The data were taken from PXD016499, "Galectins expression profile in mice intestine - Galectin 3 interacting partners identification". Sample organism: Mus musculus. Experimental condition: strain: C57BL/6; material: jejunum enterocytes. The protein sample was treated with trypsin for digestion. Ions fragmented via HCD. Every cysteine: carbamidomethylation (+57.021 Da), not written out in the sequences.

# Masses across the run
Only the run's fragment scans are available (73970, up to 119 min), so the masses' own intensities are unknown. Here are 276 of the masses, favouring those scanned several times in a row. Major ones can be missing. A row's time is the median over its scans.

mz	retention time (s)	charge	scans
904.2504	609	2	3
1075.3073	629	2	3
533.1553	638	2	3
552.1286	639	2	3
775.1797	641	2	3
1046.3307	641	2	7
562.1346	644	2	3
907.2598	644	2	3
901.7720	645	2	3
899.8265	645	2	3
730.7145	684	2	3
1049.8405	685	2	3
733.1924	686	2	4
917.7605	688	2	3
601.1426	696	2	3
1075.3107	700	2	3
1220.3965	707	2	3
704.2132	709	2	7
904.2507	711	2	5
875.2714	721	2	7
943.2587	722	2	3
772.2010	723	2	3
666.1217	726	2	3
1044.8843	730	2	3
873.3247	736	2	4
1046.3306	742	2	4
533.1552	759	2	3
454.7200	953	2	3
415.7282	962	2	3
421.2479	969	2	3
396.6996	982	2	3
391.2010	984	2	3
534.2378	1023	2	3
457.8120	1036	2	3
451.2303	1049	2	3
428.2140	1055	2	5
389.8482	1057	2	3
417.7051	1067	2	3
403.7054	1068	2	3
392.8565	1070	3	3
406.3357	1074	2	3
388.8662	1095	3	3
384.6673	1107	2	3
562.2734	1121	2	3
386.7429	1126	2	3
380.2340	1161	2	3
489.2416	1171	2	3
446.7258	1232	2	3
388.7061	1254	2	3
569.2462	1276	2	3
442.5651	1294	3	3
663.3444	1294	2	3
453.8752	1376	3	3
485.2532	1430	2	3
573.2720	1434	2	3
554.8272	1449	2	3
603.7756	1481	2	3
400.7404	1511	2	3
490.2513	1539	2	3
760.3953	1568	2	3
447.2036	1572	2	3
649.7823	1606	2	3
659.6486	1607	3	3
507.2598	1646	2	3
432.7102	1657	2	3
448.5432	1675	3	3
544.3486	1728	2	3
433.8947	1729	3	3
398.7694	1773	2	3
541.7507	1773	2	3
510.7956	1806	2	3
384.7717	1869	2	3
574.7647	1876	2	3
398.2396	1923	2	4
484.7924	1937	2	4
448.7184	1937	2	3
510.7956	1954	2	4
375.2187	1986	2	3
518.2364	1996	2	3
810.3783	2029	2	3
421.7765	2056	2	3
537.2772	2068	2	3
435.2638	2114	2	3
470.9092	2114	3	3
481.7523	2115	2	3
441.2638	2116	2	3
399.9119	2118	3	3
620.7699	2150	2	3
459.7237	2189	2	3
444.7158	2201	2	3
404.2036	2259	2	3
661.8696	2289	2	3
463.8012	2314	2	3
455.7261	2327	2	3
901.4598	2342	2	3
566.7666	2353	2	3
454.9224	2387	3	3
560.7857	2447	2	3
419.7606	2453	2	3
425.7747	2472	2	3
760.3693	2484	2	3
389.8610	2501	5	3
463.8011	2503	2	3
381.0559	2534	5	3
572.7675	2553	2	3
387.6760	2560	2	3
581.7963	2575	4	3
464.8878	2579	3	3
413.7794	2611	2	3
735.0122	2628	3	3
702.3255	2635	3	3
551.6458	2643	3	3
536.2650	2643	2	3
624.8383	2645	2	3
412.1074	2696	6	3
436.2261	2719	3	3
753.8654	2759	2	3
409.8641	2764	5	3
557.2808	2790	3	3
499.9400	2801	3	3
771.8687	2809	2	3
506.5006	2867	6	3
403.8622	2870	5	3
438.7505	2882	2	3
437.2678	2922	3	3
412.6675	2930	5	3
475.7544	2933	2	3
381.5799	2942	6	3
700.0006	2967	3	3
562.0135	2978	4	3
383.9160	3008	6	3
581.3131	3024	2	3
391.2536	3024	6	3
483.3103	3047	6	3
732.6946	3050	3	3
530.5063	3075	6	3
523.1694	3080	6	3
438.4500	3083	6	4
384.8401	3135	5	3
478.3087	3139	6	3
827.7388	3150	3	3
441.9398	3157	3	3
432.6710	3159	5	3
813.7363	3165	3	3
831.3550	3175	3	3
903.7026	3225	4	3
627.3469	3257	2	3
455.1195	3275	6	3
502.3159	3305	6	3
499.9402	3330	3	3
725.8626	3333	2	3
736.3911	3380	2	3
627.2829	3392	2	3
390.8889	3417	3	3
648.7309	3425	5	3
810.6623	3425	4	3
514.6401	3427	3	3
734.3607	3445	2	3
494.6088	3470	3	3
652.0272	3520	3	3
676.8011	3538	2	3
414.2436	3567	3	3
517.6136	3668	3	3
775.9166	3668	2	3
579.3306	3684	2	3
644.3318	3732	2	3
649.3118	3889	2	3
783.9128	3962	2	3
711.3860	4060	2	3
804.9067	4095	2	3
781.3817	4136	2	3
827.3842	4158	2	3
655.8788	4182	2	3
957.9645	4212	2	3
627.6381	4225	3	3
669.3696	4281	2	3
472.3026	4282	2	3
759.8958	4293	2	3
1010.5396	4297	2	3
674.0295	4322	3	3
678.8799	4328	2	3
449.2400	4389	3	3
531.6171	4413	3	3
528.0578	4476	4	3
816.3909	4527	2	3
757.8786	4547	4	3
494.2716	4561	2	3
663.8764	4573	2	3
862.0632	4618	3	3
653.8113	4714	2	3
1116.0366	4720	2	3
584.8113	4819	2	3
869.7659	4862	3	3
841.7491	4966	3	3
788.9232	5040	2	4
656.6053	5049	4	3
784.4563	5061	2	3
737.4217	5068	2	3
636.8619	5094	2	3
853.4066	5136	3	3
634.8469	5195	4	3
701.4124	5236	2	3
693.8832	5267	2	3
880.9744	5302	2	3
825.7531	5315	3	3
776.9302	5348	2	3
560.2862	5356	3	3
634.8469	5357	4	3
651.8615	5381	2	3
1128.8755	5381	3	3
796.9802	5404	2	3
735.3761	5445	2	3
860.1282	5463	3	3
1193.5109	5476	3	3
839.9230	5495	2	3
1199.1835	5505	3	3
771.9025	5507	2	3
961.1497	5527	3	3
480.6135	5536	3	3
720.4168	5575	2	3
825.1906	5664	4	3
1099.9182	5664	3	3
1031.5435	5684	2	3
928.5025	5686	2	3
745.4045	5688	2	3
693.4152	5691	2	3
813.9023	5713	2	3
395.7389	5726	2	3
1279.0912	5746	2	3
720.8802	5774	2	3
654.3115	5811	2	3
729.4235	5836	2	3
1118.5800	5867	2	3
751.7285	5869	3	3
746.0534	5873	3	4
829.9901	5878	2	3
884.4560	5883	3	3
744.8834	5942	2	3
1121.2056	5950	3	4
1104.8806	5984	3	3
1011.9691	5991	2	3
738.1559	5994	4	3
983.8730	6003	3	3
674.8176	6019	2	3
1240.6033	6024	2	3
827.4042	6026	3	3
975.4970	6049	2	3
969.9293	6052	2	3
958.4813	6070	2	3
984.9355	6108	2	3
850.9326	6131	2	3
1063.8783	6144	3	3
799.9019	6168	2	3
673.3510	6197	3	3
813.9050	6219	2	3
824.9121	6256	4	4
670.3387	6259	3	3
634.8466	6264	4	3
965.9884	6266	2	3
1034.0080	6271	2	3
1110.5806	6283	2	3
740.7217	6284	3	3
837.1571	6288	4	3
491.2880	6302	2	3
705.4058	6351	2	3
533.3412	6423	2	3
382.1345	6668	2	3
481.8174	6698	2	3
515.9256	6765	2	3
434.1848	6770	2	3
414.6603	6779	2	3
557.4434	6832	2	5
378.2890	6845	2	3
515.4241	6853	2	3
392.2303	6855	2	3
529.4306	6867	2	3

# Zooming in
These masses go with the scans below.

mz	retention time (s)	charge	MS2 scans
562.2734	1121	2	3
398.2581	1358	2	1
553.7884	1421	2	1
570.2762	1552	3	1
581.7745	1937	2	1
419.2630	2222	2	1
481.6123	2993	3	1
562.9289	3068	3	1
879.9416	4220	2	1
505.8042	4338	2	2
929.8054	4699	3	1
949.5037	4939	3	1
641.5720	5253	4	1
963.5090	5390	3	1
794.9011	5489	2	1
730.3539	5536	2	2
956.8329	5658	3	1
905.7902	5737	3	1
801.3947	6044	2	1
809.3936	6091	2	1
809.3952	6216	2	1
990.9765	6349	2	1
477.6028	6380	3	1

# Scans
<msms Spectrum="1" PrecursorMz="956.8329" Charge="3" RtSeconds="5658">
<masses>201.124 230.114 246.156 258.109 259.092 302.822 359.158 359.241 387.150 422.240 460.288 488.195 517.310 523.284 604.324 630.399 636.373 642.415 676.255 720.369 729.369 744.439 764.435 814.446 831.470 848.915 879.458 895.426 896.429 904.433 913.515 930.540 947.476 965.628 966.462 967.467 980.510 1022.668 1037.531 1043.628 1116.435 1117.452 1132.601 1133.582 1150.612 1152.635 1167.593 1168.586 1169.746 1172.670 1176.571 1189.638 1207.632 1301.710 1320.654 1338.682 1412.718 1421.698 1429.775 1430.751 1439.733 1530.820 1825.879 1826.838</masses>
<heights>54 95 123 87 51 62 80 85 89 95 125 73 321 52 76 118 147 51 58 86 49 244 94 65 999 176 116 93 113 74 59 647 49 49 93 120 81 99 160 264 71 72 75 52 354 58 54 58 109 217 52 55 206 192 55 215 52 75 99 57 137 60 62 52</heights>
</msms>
Peak annotations: none
Best candidate: no reliable match

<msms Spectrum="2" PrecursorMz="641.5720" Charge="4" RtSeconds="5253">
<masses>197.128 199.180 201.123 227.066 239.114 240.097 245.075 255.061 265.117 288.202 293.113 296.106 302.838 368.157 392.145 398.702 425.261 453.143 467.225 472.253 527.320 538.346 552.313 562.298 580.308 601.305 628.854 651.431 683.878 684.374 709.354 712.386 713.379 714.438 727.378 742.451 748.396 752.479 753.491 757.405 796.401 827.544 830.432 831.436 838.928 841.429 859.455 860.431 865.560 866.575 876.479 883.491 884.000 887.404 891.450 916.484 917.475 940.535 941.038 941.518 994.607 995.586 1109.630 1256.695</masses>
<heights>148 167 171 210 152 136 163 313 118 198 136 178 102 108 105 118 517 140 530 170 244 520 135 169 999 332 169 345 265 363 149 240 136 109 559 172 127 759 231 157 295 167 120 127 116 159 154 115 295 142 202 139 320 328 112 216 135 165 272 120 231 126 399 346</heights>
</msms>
Peak annotations: y(2) at 288.202; y(3) at 425.261; y(4) at 538.346; y(5) at 651.431; y(6) at 752.479; y(7) at 865.560; y(8) at 994.607; y(9) at 1109.630; y(10) at 1256.695; y(10)^2 at 628.854; y(12)^2 at 757.405; b(2) at 239.114; b(3) at 368.157; b(4) at 467.225; b(5) at 580.308; b(6) at 727.378; b(7) at 887.404; y(11)-18^2 at 683.878; y(11)-17^2 at 684.374; y(12)-18^2 at 748.396; b(5)-18 at 562.298; a(5) at 552.313; internal-DE-18 at 227.066; internal-DE at 245.075; internal-YE-28 at 265.117; internal-YE at 293.113; internal-FDE at 392.145; internal-CYE at 453.143
Best candidate: HTEVLFCYEQFDELTLLHLR [99%]

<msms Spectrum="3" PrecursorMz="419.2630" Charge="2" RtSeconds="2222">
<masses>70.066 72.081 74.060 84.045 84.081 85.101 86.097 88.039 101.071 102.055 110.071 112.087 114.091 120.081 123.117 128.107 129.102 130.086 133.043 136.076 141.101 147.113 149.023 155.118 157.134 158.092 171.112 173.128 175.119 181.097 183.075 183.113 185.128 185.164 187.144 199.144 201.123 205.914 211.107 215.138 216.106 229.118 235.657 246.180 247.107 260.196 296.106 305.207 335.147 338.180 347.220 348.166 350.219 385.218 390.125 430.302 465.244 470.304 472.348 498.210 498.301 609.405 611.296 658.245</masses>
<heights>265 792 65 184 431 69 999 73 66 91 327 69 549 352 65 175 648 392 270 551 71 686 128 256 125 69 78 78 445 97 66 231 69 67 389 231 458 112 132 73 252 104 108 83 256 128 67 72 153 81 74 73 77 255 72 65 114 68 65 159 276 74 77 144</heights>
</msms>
Peak annotations: y(1) at 147.113; y(2) at 260.196; y(4) at 472.348; y(5) at 609.405; y(5)^2 at 305.207; b(2) at 229.118; b(4) at 465.244; y(1)-18 at 129.102; y(1)-17 at 130.086; b(2)-18 at 211.107; b(3)-18 at 348.166; a(1) at 114.091; a(2) at 201.123; a(3) at 338.180; internal-HVI at 350.219; immonium V at 72.081; immonium K-17 at 84.081; immonium L/I at 86.097; immonium H at 110.071
Best candidate: (ac)-VSHVIIK [85%]

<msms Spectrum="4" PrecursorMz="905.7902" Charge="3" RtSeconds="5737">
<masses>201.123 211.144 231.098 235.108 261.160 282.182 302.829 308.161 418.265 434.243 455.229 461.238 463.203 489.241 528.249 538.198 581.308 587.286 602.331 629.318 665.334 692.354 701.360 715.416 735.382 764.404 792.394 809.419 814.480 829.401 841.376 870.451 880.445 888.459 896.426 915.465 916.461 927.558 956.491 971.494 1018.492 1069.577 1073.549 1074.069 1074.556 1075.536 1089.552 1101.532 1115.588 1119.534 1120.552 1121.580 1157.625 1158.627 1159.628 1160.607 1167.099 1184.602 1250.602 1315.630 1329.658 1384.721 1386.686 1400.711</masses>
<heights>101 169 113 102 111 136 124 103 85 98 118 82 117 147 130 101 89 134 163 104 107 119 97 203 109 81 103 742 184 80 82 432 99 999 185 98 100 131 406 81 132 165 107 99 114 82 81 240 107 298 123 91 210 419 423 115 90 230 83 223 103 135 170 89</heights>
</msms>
Peak annotations: y(4) at 418.265; y(7) at 809.419; y(8) at 956.491; y(9) at 1069.577; y(10) at 1184.602; y(11) at 1315.630; y(12) at 1386.686; b(7) at 735.382; b(8) at 792.394; b(10) at 1018.492; b(11) at 1119.534; b(13) at 1329.658; b(13)^2 at 665.334; b(14) at 1400.711; b(17)^2 at 880.445; y(4)-17^2 at 201.123; b(11)-18 at 1101.532; b(14)-17^2 at 692.354; b(20)-17^2 at 1075.536; a(8) at 764.404; internal-PLA at 282.182; internal-PYMA at 463.203; internal-PLAMD at 528.249
Best candidate: GQLEGHLGPETPLAMDLFPYMALSK [90%]

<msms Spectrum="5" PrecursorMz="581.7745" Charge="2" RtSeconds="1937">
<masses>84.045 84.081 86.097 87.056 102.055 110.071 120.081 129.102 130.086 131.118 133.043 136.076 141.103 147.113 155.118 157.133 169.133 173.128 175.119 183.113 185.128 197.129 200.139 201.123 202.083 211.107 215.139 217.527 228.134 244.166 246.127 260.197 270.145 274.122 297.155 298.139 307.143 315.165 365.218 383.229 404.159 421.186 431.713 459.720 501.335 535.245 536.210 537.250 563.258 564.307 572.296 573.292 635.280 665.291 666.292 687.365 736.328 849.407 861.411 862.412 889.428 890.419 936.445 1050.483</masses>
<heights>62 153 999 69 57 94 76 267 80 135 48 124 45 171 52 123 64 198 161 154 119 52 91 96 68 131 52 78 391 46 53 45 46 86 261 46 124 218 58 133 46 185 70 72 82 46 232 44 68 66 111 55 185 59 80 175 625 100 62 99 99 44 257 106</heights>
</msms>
Peak annotations: y(1) at 147.113; y(7) at 687.365; y(9) at 889.428; b(2) at 274.122; y(1)-18 at 129.102; y(1)-17 at 130.086; y(6)-18 at 572.296; y(6)-17 at 573.292; a(2) at 246.127; internal-GGL at 228.134; internal-GGLS at 315.165; immonium E-18 at 84.045; immonium K-17 at 84.081; immonium L/I at 86.097; immonium E at 102.055; immonium C(cam) at 133.043
Best candidate: LCSDPEGGLSK [90%]

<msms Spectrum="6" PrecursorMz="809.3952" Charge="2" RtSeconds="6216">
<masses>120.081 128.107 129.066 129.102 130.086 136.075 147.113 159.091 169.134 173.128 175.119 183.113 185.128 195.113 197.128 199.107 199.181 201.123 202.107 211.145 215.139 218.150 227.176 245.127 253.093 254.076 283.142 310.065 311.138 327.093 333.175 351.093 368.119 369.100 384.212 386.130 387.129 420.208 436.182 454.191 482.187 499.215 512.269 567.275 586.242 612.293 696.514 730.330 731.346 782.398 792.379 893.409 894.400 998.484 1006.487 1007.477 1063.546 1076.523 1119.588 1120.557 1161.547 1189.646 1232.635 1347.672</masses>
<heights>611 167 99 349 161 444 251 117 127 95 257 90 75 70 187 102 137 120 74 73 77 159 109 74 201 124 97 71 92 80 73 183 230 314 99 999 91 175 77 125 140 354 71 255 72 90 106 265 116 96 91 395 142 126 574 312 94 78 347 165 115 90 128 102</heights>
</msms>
Peak annotations: y(1) at 147.113; y(2) at 218.150; y(3) at 333.175; y(4) at 420.208; y(5) at 567.275; y(6) at 730.330; y(7) at 893.409; y(8) at 1006.487; y(9) at 1119.588; y(10) at 1232.635; y(11) at 1347.672; b(3) at 386.130; b(4) at 499.215; b(5) at 612.293; y(1)-18 at 129.102; y(1)-17 at 130.086; y(2)-17 at 201.123; b(2)-18 at 253.093; b(2)-17 at 254.076; b(3)-18 at 368.119; b(3)-17 at 369.100; b(4)-17 at 482.187; a(1) at 129.066; internal-LI-28 at 199.181; internal-LI at 227.176; internal-YF-28 at 283.142; internal-YF at 311.138; immonium F at 120.081; immonium Y at 136.075
Best candidate: (ac)-NNDLILYYFSDAK [70%]

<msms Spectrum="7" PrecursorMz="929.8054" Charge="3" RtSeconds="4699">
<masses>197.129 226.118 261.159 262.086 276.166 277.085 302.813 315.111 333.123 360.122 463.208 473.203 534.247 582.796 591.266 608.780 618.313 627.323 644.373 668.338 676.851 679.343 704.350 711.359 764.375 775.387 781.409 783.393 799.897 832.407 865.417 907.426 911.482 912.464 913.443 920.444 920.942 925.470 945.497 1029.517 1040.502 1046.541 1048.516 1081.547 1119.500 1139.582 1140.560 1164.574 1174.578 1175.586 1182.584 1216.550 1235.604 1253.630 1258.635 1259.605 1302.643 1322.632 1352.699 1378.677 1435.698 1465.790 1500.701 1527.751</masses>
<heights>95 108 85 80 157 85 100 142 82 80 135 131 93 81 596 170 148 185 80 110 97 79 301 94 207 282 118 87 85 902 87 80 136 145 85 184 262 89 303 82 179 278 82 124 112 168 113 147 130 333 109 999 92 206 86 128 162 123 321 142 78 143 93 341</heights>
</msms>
Peak annotations: y(3) at 463.208; y(4) at 534.247; y(5) at 591.266; y(6) at 704.350; y(7) at 775.387; y(8) at 832.407; y(9) at 945.497; y(10) at 1046.541; y(11) at 1175.586; y(12) at 1322.632; y(13) at 1435.698; y(23)^2 at 1259.605; b(7) at 781.409; b(10) at 1081.547; b(11) at 1182.584; b(12) at 1253.630; b(12)^2 at 627.323; b(13) at 1352.699; b(13)^2 at 676.851; b(14) at 1465.790; y(10)-17 at 1029.517; b(11)-18 at 1164.574; b(11)-18^2 at 582.796; b(12)-18 at 1235.604; b(12)-18^2 at 618.313; b(13)-17^2 at 668.338; b(17)-17^2 at 913.443; internal-CT at 262.086; internal-M(ox)E at 277.085
Best candidate: IVGCTHITAQTAVLM(ox)ETLGALGAQCR [99%]
Probable second peptide in the scan: LFVGNLPPDITEEEMR, charge 2, m/z 930.47; its peaks: b(2) at 261.159; b(6) at 644.373; y(9) at 1119.500; y(10) at 1216.550; y(13) at 1500.701

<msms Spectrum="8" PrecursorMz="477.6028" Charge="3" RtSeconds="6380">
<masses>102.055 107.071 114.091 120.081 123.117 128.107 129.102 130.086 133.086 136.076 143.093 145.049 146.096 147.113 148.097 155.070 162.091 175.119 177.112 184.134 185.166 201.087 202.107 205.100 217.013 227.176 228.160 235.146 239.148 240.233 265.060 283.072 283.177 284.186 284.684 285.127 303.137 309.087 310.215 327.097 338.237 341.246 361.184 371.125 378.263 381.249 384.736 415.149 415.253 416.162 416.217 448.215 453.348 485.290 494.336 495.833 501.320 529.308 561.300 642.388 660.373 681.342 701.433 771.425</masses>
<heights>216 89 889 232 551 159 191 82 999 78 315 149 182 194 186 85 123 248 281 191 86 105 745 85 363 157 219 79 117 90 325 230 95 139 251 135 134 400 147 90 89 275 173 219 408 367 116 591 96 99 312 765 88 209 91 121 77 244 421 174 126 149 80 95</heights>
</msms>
Peak annotations: y(1) at 175.119; y(3) at 361.184; y(4) at 448.215; y(5) at 561.300; y(6) at 660.373; b(2) at 303.137; b(3) at 416.217; b(4) at 529.308; b(5) at 642.388; b(6) at 771.425; b(2)-18 at 285.127; a(1) at 128.107; immonium E at 102.055
Best candidate: (ac)-LM(ox)LLLEVISGER [85%]

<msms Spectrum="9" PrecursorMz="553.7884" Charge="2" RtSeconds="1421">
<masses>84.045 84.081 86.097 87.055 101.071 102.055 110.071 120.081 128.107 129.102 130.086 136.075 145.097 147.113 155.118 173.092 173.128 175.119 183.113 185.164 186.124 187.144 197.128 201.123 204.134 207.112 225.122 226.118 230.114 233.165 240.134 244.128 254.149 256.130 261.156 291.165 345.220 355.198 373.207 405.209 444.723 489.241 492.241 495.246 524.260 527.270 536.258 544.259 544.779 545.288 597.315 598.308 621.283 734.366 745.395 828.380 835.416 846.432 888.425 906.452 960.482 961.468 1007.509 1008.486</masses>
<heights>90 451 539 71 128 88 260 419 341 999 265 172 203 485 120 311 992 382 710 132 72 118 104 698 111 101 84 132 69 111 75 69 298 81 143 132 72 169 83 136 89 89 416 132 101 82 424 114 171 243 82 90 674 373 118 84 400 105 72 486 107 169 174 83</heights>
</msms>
Peak annotations: y(1) at 147.113; y(2) at 204.134; y(3) at 291.165; y(4) at 405.209; y(5) at 492.241; y(6) at 621.283; y(7) at 734.366; y(8) at 835.416; y(9) at 906.452; b(2) at 201.123; b(4) at 373.207; y(1)-18 at 129.102; y(1)-17 at 130.086; y(2)-18 at 186.124; y(9)-18^2 at 444.723; y(10)-18^2 at 495.246; b(2)-18 at 183.113; b(3)-18 at 254.149; b(4)-18 at 355.198; a(2) at 173.128; precursor-18^2 at 544.779; internal-TA-28 at 145.097; internal-TA at 173.092; immonium E-18 at 84.045; immonium K-17 at 84.081; immonium L/I at 86.097; immonium N at 87.055; immonium E at 102.055
Best candidate: VTATIESNSGK [99%]

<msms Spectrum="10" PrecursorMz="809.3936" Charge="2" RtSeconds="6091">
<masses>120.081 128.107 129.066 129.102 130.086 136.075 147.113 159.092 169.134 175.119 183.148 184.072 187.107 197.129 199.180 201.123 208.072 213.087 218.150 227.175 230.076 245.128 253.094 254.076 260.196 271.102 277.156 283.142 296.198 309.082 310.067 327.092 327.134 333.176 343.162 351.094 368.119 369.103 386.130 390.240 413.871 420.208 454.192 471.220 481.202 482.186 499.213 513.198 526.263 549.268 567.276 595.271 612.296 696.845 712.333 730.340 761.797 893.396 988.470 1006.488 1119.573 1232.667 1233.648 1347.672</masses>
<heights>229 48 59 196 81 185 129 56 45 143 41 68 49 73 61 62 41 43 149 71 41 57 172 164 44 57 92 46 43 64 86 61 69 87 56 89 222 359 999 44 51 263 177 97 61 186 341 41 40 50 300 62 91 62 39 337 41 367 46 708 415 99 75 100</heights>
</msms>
Peak annotations: none
Best candidate: none found

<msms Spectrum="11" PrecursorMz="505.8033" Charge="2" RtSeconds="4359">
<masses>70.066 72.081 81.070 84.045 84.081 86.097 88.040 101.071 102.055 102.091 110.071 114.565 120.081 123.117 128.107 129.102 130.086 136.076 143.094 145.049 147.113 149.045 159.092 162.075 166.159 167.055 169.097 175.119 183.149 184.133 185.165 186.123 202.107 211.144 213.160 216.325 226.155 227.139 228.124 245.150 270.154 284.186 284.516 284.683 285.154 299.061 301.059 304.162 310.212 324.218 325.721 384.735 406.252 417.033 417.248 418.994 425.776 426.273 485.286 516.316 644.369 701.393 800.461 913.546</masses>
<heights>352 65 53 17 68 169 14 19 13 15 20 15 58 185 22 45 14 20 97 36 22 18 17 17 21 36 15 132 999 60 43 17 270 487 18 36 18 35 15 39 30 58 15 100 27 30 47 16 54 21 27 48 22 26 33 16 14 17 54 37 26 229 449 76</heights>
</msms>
Peak annotations: y(1) at 175.119; y(2) at 304.162; y(3) at 417.248; y(4) at 516.316; y(5) at 644.369; y(6) at 701.393; y(7) at 800.461; y(8) at 913.546; b(2) at 211.144; b(3) at 310.212; a(2) at 183.149; internal-IV-28 at 185.165; internal-IV at 213.160; internal-VGQ at 285.154; immonium P at 70.066; immonium V at 72.081; immonium E-18 at 84.045; immonium L/I at 86.097; immonium Q at 101.071; immonium E at 102.055
Best candidate: PIVGQVLER [99%]

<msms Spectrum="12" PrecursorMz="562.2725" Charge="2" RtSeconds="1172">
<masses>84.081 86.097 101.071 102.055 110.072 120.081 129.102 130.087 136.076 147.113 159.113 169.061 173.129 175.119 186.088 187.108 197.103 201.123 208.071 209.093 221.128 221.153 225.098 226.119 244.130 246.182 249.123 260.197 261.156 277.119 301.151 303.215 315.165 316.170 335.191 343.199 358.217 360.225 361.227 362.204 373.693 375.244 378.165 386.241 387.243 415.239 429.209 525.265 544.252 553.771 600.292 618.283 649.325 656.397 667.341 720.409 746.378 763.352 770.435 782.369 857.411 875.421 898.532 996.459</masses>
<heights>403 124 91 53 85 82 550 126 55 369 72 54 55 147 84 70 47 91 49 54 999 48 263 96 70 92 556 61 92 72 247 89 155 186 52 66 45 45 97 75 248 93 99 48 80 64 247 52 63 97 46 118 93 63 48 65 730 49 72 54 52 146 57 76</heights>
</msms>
Peak annotations: y(1) at 147.113; y(2) at 303.215; y(6) at 649.325; y(7) at 746.378; y(7)^2 at 373.693; y(8) at 875.421; b(2) at 249.123; b(3) at 378.165; y(1)-18 at 129.102; y(1)-17 at 130.087; y(8)-18 at 857.411; y(8)-18^2 at 429.209; a(2) at 221.128; internal-FE at 277.119; immonium K-17 at 84.081; immonium E at 102.055; immonium F at 120.081
Best candidate: TFEPSSGDRK [99%]

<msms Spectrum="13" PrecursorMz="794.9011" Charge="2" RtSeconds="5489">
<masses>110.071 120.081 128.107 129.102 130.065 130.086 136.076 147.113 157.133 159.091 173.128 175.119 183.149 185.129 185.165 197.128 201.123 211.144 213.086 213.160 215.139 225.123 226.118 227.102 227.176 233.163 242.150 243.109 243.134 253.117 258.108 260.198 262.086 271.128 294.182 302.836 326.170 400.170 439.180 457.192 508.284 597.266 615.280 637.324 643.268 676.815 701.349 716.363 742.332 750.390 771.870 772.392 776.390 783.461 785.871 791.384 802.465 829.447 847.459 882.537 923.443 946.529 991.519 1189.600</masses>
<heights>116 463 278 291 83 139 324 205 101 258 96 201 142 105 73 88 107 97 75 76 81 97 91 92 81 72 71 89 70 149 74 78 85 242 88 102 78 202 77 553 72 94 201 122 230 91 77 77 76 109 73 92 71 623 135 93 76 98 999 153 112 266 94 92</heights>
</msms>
Peak annotations: y(1) at 147.113; y(2) at 260.198; y(4) at 508.284; y(5) at 637.324; y(7) at 847.459; y(8) at 946.529; b(2) at 271.128; b(3) at 400.170; b(4) at 457.192; b(5) at 643.268; b(6) at 742.332; y(1)-18 at 129.102; y(1)-17 at 130.086; y(7)-64 at 783.461; y(7)-18 at 829.447; b(2)-18 at 253.117; b(4)-18 at 439.180; a(1) at 128.107; a(2) at 243.134; a(5) at 615.280; internal-PL-28 at 183.149; internal-VP at 197.128; internal-PL at 211.144; internal-PLETM(ox)I at 701.349; immonium W at 159.091
Best candidate: (ac)-LDEGWVPLETM(ox)IK [90%]

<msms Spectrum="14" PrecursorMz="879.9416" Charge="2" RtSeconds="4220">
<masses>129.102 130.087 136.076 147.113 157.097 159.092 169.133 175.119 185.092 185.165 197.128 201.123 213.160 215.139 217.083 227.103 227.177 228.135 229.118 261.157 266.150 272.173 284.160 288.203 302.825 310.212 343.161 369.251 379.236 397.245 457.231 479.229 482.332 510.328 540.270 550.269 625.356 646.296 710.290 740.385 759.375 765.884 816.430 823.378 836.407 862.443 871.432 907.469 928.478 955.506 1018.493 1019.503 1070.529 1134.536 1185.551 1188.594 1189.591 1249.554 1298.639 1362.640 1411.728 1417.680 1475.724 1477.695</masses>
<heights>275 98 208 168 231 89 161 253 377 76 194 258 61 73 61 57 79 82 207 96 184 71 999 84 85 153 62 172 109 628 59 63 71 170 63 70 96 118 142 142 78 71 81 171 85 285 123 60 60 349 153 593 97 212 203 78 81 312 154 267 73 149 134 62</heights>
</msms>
Peak annotations: y(1) at 147.113; y(2) at 261.157; y(4) at 479.229; y(5) at 550.269; y(6) at 710.290; y(7) at 823.378; y(9) at 1019.503; y(10) at 1134.536; y(11) at 1249.554; y(12) at 1362.640; y(13) at 1475.724; b(2) at 185.092; b(3) at 284.160; b(4) at 397.245; b(5) at 510.328; b(6) at 625.356; b(7) at 740.385; y(1)-18 at 129.102; y(1)-17 at 130.087; y(6)-64 at 646.296; y(9)-64 at 955.506; y(10)-64 at 1070.529; y(11)-64 at 1185.551; y(12)-64 at 1298.639; y(13)-64 at 1411.728; b(3)-18 at 266.150; b(4)-18 at 379.236; a(2) at 157.097; a(4) at 369.251; a(5) at 482.332; precursor-17^2 at 871.432; internal-PV-28 at 169.133; internal-VL-28 at 185.165; internal-PV at 197.128; internal-LD-28 at 201.123; internal-VL at 213.160; internal-LL at 227.177; internal-LD at 229.118; internal-PVL at 310.212; internal-LLDD at 457.231
Best candidate: SPVLLDDPVLCAM(ox)ANK [99%]

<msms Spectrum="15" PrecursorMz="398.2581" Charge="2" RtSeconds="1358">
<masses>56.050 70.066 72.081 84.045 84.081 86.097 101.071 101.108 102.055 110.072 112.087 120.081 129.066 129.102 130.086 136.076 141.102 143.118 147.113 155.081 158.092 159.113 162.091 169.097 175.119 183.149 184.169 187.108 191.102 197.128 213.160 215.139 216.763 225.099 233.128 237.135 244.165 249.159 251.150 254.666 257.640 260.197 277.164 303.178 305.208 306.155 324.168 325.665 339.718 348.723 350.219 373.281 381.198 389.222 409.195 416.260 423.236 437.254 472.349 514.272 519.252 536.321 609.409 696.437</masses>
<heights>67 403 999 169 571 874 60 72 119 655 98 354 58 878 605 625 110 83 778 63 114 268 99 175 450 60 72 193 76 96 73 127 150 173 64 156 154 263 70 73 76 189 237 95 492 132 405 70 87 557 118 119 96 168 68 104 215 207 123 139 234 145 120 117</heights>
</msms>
Compared with scan 3, this peptide measures about 42.01 Da lighter. The peaks in common include scan 3's y(1), y(2), y(4), y(5) and y(5)^2. Moved by the same mass: scan 3's b(2) to 187.108, b(4) to 423.236.
Peak annotations: y(1) at 147.113; y(2) at 260.197; y(3) at 373.281; y(4) at 472.349; y(5) at 609.409; y(5)^2 at 305.208; y(6) at 696.437; y(6)^2 at 348.723; b(2) at 187.108; b(3) at 324.168; b(4) at 423.236; b(5) at 536.321; y(1)-18 at 129.102; y(1)-17 at 130.086; y(6)-18^2 at 339.718; b(2)-18 at 169.097; b(3)-18 at 306.155; a(2) at 159.113; internal-VI at 213.160; internal-SH at 225.099; internal-HV at 237.135; internal-HVI at 350.219; internal-SHVI at 437.254; immonium V at 72.081; immonium K-17 at 84.081; immonium L/I at 86.097; immonium K at 101.108; immonium H at 110.072
Best candidate: VSHVIIK [99%]

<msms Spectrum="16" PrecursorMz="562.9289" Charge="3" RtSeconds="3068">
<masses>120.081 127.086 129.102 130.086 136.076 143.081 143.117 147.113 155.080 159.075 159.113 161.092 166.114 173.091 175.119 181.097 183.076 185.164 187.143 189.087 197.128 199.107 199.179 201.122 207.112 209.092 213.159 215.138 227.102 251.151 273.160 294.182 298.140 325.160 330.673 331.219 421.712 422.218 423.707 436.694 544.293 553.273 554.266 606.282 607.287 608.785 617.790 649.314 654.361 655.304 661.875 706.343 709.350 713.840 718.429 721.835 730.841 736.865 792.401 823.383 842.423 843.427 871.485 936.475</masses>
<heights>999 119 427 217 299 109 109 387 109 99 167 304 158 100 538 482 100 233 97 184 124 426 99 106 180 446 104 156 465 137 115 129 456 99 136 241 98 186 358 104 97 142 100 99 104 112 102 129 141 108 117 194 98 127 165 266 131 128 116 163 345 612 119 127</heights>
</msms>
Peak annotations: y(1) at 175.119; y(2) at 331.219; y(2)^2 at 166.114; y(4)^2 at 273.160; y(5)^2 at 330.673; y(7)^2 at 423.707; y(10)^2 at 617.790; y(12)^2 at 730.841; b(2) at 227.102; y(10)-18^2 at 608.785; y(12)-18^2 at 721.835; b(2)-18 at 209.092; a(2) at 199.107; internal-PEA at 298.140
Best candidate: EPPEAVW(diox)ADDVDRR [85%]

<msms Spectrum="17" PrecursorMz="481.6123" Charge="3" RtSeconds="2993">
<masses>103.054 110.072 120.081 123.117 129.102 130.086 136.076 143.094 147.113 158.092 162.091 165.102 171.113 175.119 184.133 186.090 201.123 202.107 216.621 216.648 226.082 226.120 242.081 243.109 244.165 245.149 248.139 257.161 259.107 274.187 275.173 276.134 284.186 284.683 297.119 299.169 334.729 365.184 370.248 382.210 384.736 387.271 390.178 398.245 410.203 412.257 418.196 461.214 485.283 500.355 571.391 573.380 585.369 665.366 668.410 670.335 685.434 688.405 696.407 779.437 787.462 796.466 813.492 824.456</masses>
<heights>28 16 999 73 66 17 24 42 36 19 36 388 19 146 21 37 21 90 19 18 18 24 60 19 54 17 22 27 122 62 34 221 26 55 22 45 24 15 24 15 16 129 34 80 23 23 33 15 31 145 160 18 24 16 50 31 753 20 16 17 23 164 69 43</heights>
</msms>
Peak annotations: y(1) at 147.113; y(2) at 275.173; y(5) at 573.380; y(6) at 688.405; y(7) at 787.462; y(13)^2 at 665.366; b(2) at 171.113; y(1)-18 at 129.102; y(1)-17 at 130.086; y(2)-18 at 257.161
Best candidate: LGGSVELVDIGKQK [90%]
Probable second peptide in the scan: FQNALLVR, charge 2, m/z 480.79; its peaks: y(1) at 175.119; y(2) at 274.187; b(2) at 276.134; y(3) at 387.271; b(3) at 390.178; b(4) at 461.214; y(4) at 500.355; y(5) at 571.391; y(6) at 685.434; y(7) at 813.492

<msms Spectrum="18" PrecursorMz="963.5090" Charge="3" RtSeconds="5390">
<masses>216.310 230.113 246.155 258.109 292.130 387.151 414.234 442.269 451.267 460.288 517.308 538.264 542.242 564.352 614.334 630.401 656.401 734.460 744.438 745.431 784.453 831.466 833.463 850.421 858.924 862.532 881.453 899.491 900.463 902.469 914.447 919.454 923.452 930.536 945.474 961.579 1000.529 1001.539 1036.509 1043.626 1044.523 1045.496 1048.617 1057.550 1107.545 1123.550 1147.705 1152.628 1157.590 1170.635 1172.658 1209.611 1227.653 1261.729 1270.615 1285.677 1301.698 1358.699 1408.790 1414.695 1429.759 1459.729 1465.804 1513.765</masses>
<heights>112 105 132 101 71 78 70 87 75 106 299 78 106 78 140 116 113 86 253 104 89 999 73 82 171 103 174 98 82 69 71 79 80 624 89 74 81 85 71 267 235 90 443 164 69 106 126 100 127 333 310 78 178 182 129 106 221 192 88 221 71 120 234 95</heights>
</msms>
Peak annotations: y(2) at 246.155; y(4) at 460.288; y(5) at 517.308; y(6) at 630.401; y(7) at 744.438; y(8) at 831.466; y(9) at 930.536; y(10) at 1043.626; y(11) at 1172.658; y(12) at 1301.698; y(13) at 1429.759; b(4) at 442.269; b(6) at 656.401; b(7) at 784.453; b(8) at 899.491; b(9) at 1000.529; b(10) at 1057.550; b(11) at 1170.635; b(12) at 1227.653; b(12)^2 at 614.334; b(13) at 1358.699; b(14) at 1459.729; b(16)^2 at 858.924; b(17)^2 at 923.452; y(14)-17 at 1513.765; y(20)-17^2 at 1044.523; b(11)-18 at 1152.628; b(16)-17^2 at 850.421; b(17)-18^2 at 914.447; internal-TQ at 230.113; internal-QE at 258.109; internal-QEE at 387.151; internal-LVSN at 414.234; b(9) iso1 at 1001.539
Best candidate: (ac)-KGTITIQDTGIGMTQEELVSNLGTIAR [55%]

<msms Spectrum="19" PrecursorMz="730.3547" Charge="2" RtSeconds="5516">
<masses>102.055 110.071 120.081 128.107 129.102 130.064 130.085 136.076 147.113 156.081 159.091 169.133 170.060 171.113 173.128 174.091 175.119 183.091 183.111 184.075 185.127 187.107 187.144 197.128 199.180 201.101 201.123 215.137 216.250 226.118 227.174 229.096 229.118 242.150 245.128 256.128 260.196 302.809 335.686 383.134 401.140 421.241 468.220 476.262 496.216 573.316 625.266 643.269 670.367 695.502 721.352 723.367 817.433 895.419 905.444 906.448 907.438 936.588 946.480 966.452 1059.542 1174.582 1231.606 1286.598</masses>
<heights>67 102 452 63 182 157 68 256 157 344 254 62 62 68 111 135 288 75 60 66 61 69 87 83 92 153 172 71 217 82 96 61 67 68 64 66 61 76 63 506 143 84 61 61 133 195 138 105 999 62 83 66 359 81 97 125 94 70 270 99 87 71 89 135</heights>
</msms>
Peak annotations: y(1) at 175.119; y(4) at 476.262; y(5) at 573.316; y(6) at 670.367; y(6)^2 at 335.686; y(7) at 817.433; y(8) at 946.480; y(9) at 1059.542; y(10) at 1174.582; y(11) at 1231.606; b(1) at 229.096; b(3) at 401.140; b(5) at 643.269; b(3)-18 at 383.134; b(4)-18 at 496.216; b(5)-18 at 625.266; a(1) at 201.101; precursor-18^2 at 721.352; internal-DI-28 at 201.123; internal-DI at 229.118; internal-FP at 245.128; immonium E at 102.055; immonium F at 120.081; immonium W at 159.091
Best candidate: (ac)-WGDIEFPPPFGR [90%]

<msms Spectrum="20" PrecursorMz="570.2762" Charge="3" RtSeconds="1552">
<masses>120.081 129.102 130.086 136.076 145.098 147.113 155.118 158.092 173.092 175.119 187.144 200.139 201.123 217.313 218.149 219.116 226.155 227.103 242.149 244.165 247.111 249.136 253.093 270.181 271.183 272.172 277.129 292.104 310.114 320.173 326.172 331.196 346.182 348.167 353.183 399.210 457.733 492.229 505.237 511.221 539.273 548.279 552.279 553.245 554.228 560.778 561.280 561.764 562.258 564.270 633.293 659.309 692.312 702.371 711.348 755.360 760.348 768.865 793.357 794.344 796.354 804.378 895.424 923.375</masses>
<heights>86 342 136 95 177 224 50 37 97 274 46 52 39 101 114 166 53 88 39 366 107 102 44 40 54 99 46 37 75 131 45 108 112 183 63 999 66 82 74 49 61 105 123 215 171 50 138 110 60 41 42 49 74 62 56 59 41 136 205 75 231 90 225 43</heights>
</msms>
Peak annotations: y(1) at 147.113; y(3) at 331.196; y(6) at 702.371; y(12)^2 at 711.348; y(13)^2 at 768.865; y(14)^2 at 804.378; b(2) at 173.092; y(1)-18 at 129.102; y(1)-17 at 130.086; y(13)-17^2 at 760.348; a(2) at 145.098; precursor-18^3 at 564.270; immonium F at 120.081
Best candidate: TADSDRDVFNEKPSK [85%]

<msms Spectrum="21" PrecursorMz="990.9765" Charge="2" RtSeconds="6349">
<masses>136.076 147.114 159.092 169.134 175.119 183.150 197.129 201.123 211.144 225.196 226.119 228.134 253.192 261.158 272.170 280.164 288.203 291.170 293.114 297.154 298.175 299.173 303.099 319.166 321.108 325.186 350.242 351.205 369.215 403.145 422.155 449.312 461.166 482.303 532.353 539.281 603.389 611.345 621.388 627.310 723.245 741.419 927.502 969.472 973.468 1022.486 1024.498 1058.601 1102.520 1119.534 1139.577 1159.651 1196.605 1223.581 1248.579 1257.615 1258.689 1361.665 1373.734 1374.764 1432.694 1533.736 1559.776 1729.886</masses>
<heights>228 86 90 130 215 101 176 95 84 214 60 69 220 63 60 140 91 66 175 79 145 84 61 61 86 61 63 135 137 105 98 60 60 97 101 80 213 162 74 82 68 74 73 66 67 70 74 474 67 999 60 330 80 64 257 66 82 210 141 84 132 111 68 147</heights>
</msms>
Peak annotations: y(1) at 175.119; y(2) at 288.203; y(9) at 1058.601; y(10) at 1159.651; y(12) at 1373.734; b(2) at 321.108; b(3) at 422.155; b(6) at 723.245; b(2)-18 at 303.099; b(4)-18 at 461.166; a(2) at 293.114; internal-VTP-18 at 280.164; internal-VTP at 298.175; internal-TGED at 403.145; immonium Y at 136.076
Best candidate: (ac)-DYTGEDVTPENFLAVLR [85%]

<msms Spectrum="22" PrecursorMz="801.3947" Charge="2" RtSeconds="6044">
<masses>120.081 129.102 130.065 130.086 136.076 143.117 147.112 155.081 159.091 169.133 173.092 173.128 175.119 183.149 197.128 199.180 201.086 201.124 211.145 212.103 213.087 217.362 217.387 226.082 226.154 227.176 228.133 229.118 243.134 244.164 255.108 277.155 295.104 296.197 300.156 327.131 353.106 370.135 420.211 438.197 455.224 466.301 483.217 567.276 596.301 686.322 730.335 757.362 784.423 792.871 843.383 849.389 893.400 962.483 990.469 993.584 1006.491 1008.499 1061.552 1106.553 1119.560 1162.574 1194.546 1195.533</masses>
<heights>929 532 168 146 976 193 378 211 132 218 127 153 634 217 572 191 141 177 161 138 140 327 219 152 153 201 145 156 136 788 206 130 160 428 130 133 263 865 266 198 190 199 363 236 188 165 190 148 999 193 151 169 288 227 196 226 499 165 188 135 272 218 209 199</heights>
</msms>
Peak annotations: y(1) at 147.112; y(4) at 420.211; y(5) at 567.276; y(6) at 730.335; y(7) at 893.400; y(8) at 1006.491; y(9) at 1119.560; b(2) at 255.108; b(3) at 370.135; b(4) at 483.217; b(5) at 596.301; y(1)-18 at 129.102; y(1)-17 at 130.086; y(2)-17 at 201.124; y(7)-18^2 at 438.197; b(3)-17 at 353.106; a(4) at 455.224; immonium F at 120.081; immonium Y at 136.076
Best candidate: (+26)-NNDLILYYFSDAK [90%]

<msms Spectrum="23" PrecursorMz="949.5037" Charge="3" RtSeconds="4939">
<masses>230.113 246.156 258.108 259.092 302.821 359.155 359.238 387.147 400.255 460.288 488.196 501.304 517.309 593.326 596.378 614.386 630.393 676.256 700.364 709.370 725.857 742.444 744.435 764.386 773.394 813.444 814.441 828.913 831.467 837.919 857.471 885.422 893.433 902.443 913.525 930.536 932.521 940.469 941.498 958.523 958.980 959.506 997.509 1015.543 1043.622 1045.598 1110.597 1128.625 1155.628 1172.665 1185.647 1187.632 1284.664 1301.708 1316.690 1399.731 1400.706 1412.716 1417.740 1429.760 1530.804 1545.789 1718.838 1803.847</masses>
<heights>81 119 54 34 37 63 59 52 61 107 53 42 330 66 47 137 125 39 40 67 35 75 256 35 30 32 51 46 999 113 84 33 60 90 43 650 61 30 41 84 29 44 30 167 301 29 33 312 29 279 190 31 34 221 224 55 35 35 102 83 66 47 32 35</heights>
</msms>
Peak annotations: y(2) at 246.156; y(3) at 359.238; y(4) at 460.288; y(5) at 517.309; y(6) at 630.393; y(7) at 744.435; y(8) at 831.467; y(9) at 930.536; y(10) at 1043.622; y(11) at 1172.665; y(12) at 1301.708; y(13) at 1429.760; y(14) at 1530.804; b(4) at 400.255; b(5) at 501.304; b(6) at 614.386; b(7) at 742.444; b(8) at 857.471; b(9) at 958.523; b(10) at 1015.543; b(11) at 1128.625; b(12) at 1185.647; b(12)^2 at 593.326; b(13) at 1316.690; b(14) at 1417.740; b(14)^2 at 709.370; b(15) at 1545.789; b(15)^2 at 773.394; b(16)^2 at 837.919; b(17)^2 at 902.443; b(18)^2 at 958.980; y(8)-17 at 814.441; y(11)-17 at 1155.628; y(12)-17 at 1284.664; b(6)-18 at 596.378; b(9)-17 at 941.498; b(14)-18 at 1399.731; b(14)-17 at 1400.706; b(14)-18^2 at 700.364; b(15)-18^2 at 764.386; b(16)-18^2 at 828.913; b(17)-18^2 at 893.433; internal-TQ at 230.113; internal-QE at 258.108; internal-EE at 259.092; internal-TQE at 359.155; internal-TQEE at 488.196
Best candidate: KGTITIQDTGIGMTQEELVSNLGTIAR [99%]

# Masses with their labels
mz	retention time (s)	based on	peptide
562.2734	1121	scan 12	TFEPSSGDRK
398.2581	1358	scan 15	VSHVIIK
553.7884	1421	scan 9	VTATIESNSGK
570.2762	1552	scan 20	TADSDRDVFNEKPSK
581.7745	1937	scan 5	LCSDPEGGLSK
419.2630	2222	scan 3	(ac)-VSHVIIK
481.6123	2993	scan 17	LGGSVELVDIGKQK
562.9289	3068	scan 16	EPPEAVW(diox)ADDVDRR
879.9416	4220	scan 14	SPVLLDDPVLCAM(ox)ANK
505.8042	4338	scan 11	PIVGQVLER
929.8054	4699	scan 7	IVGCTHITAQTAVLM(ox)ETLGALGAQCR
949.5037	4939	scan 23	KGTITIQDTGIGMTQEELVSNLGTIAR
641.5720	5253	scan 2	HTEVLFCYEQFDELTLLHLR
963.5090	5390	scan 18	(ac)-KGTITIQDTGIGMTQEELVSNLGTIAR (uncertain)
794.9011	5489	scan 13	(ac)-LDEGWVPLETM(ox)IK
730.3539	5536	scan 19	(ac)-WGDIEFPPPFGR
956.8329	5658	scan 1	unlabelled
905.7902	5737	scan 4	GQLEGHLGPETPLAMDLFPYMALSK
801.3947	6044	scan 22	(+26)-NNDLILYYFSDAK
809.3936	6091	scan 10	unlabelled
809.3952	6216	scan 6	(ac)-NNDLILYYFSDAK (uncertain)
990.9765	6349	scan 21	(ac)-DYTGEDVTPENFLAVLR
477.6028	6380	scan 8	(ac)-LM(ox)LLLEVISGER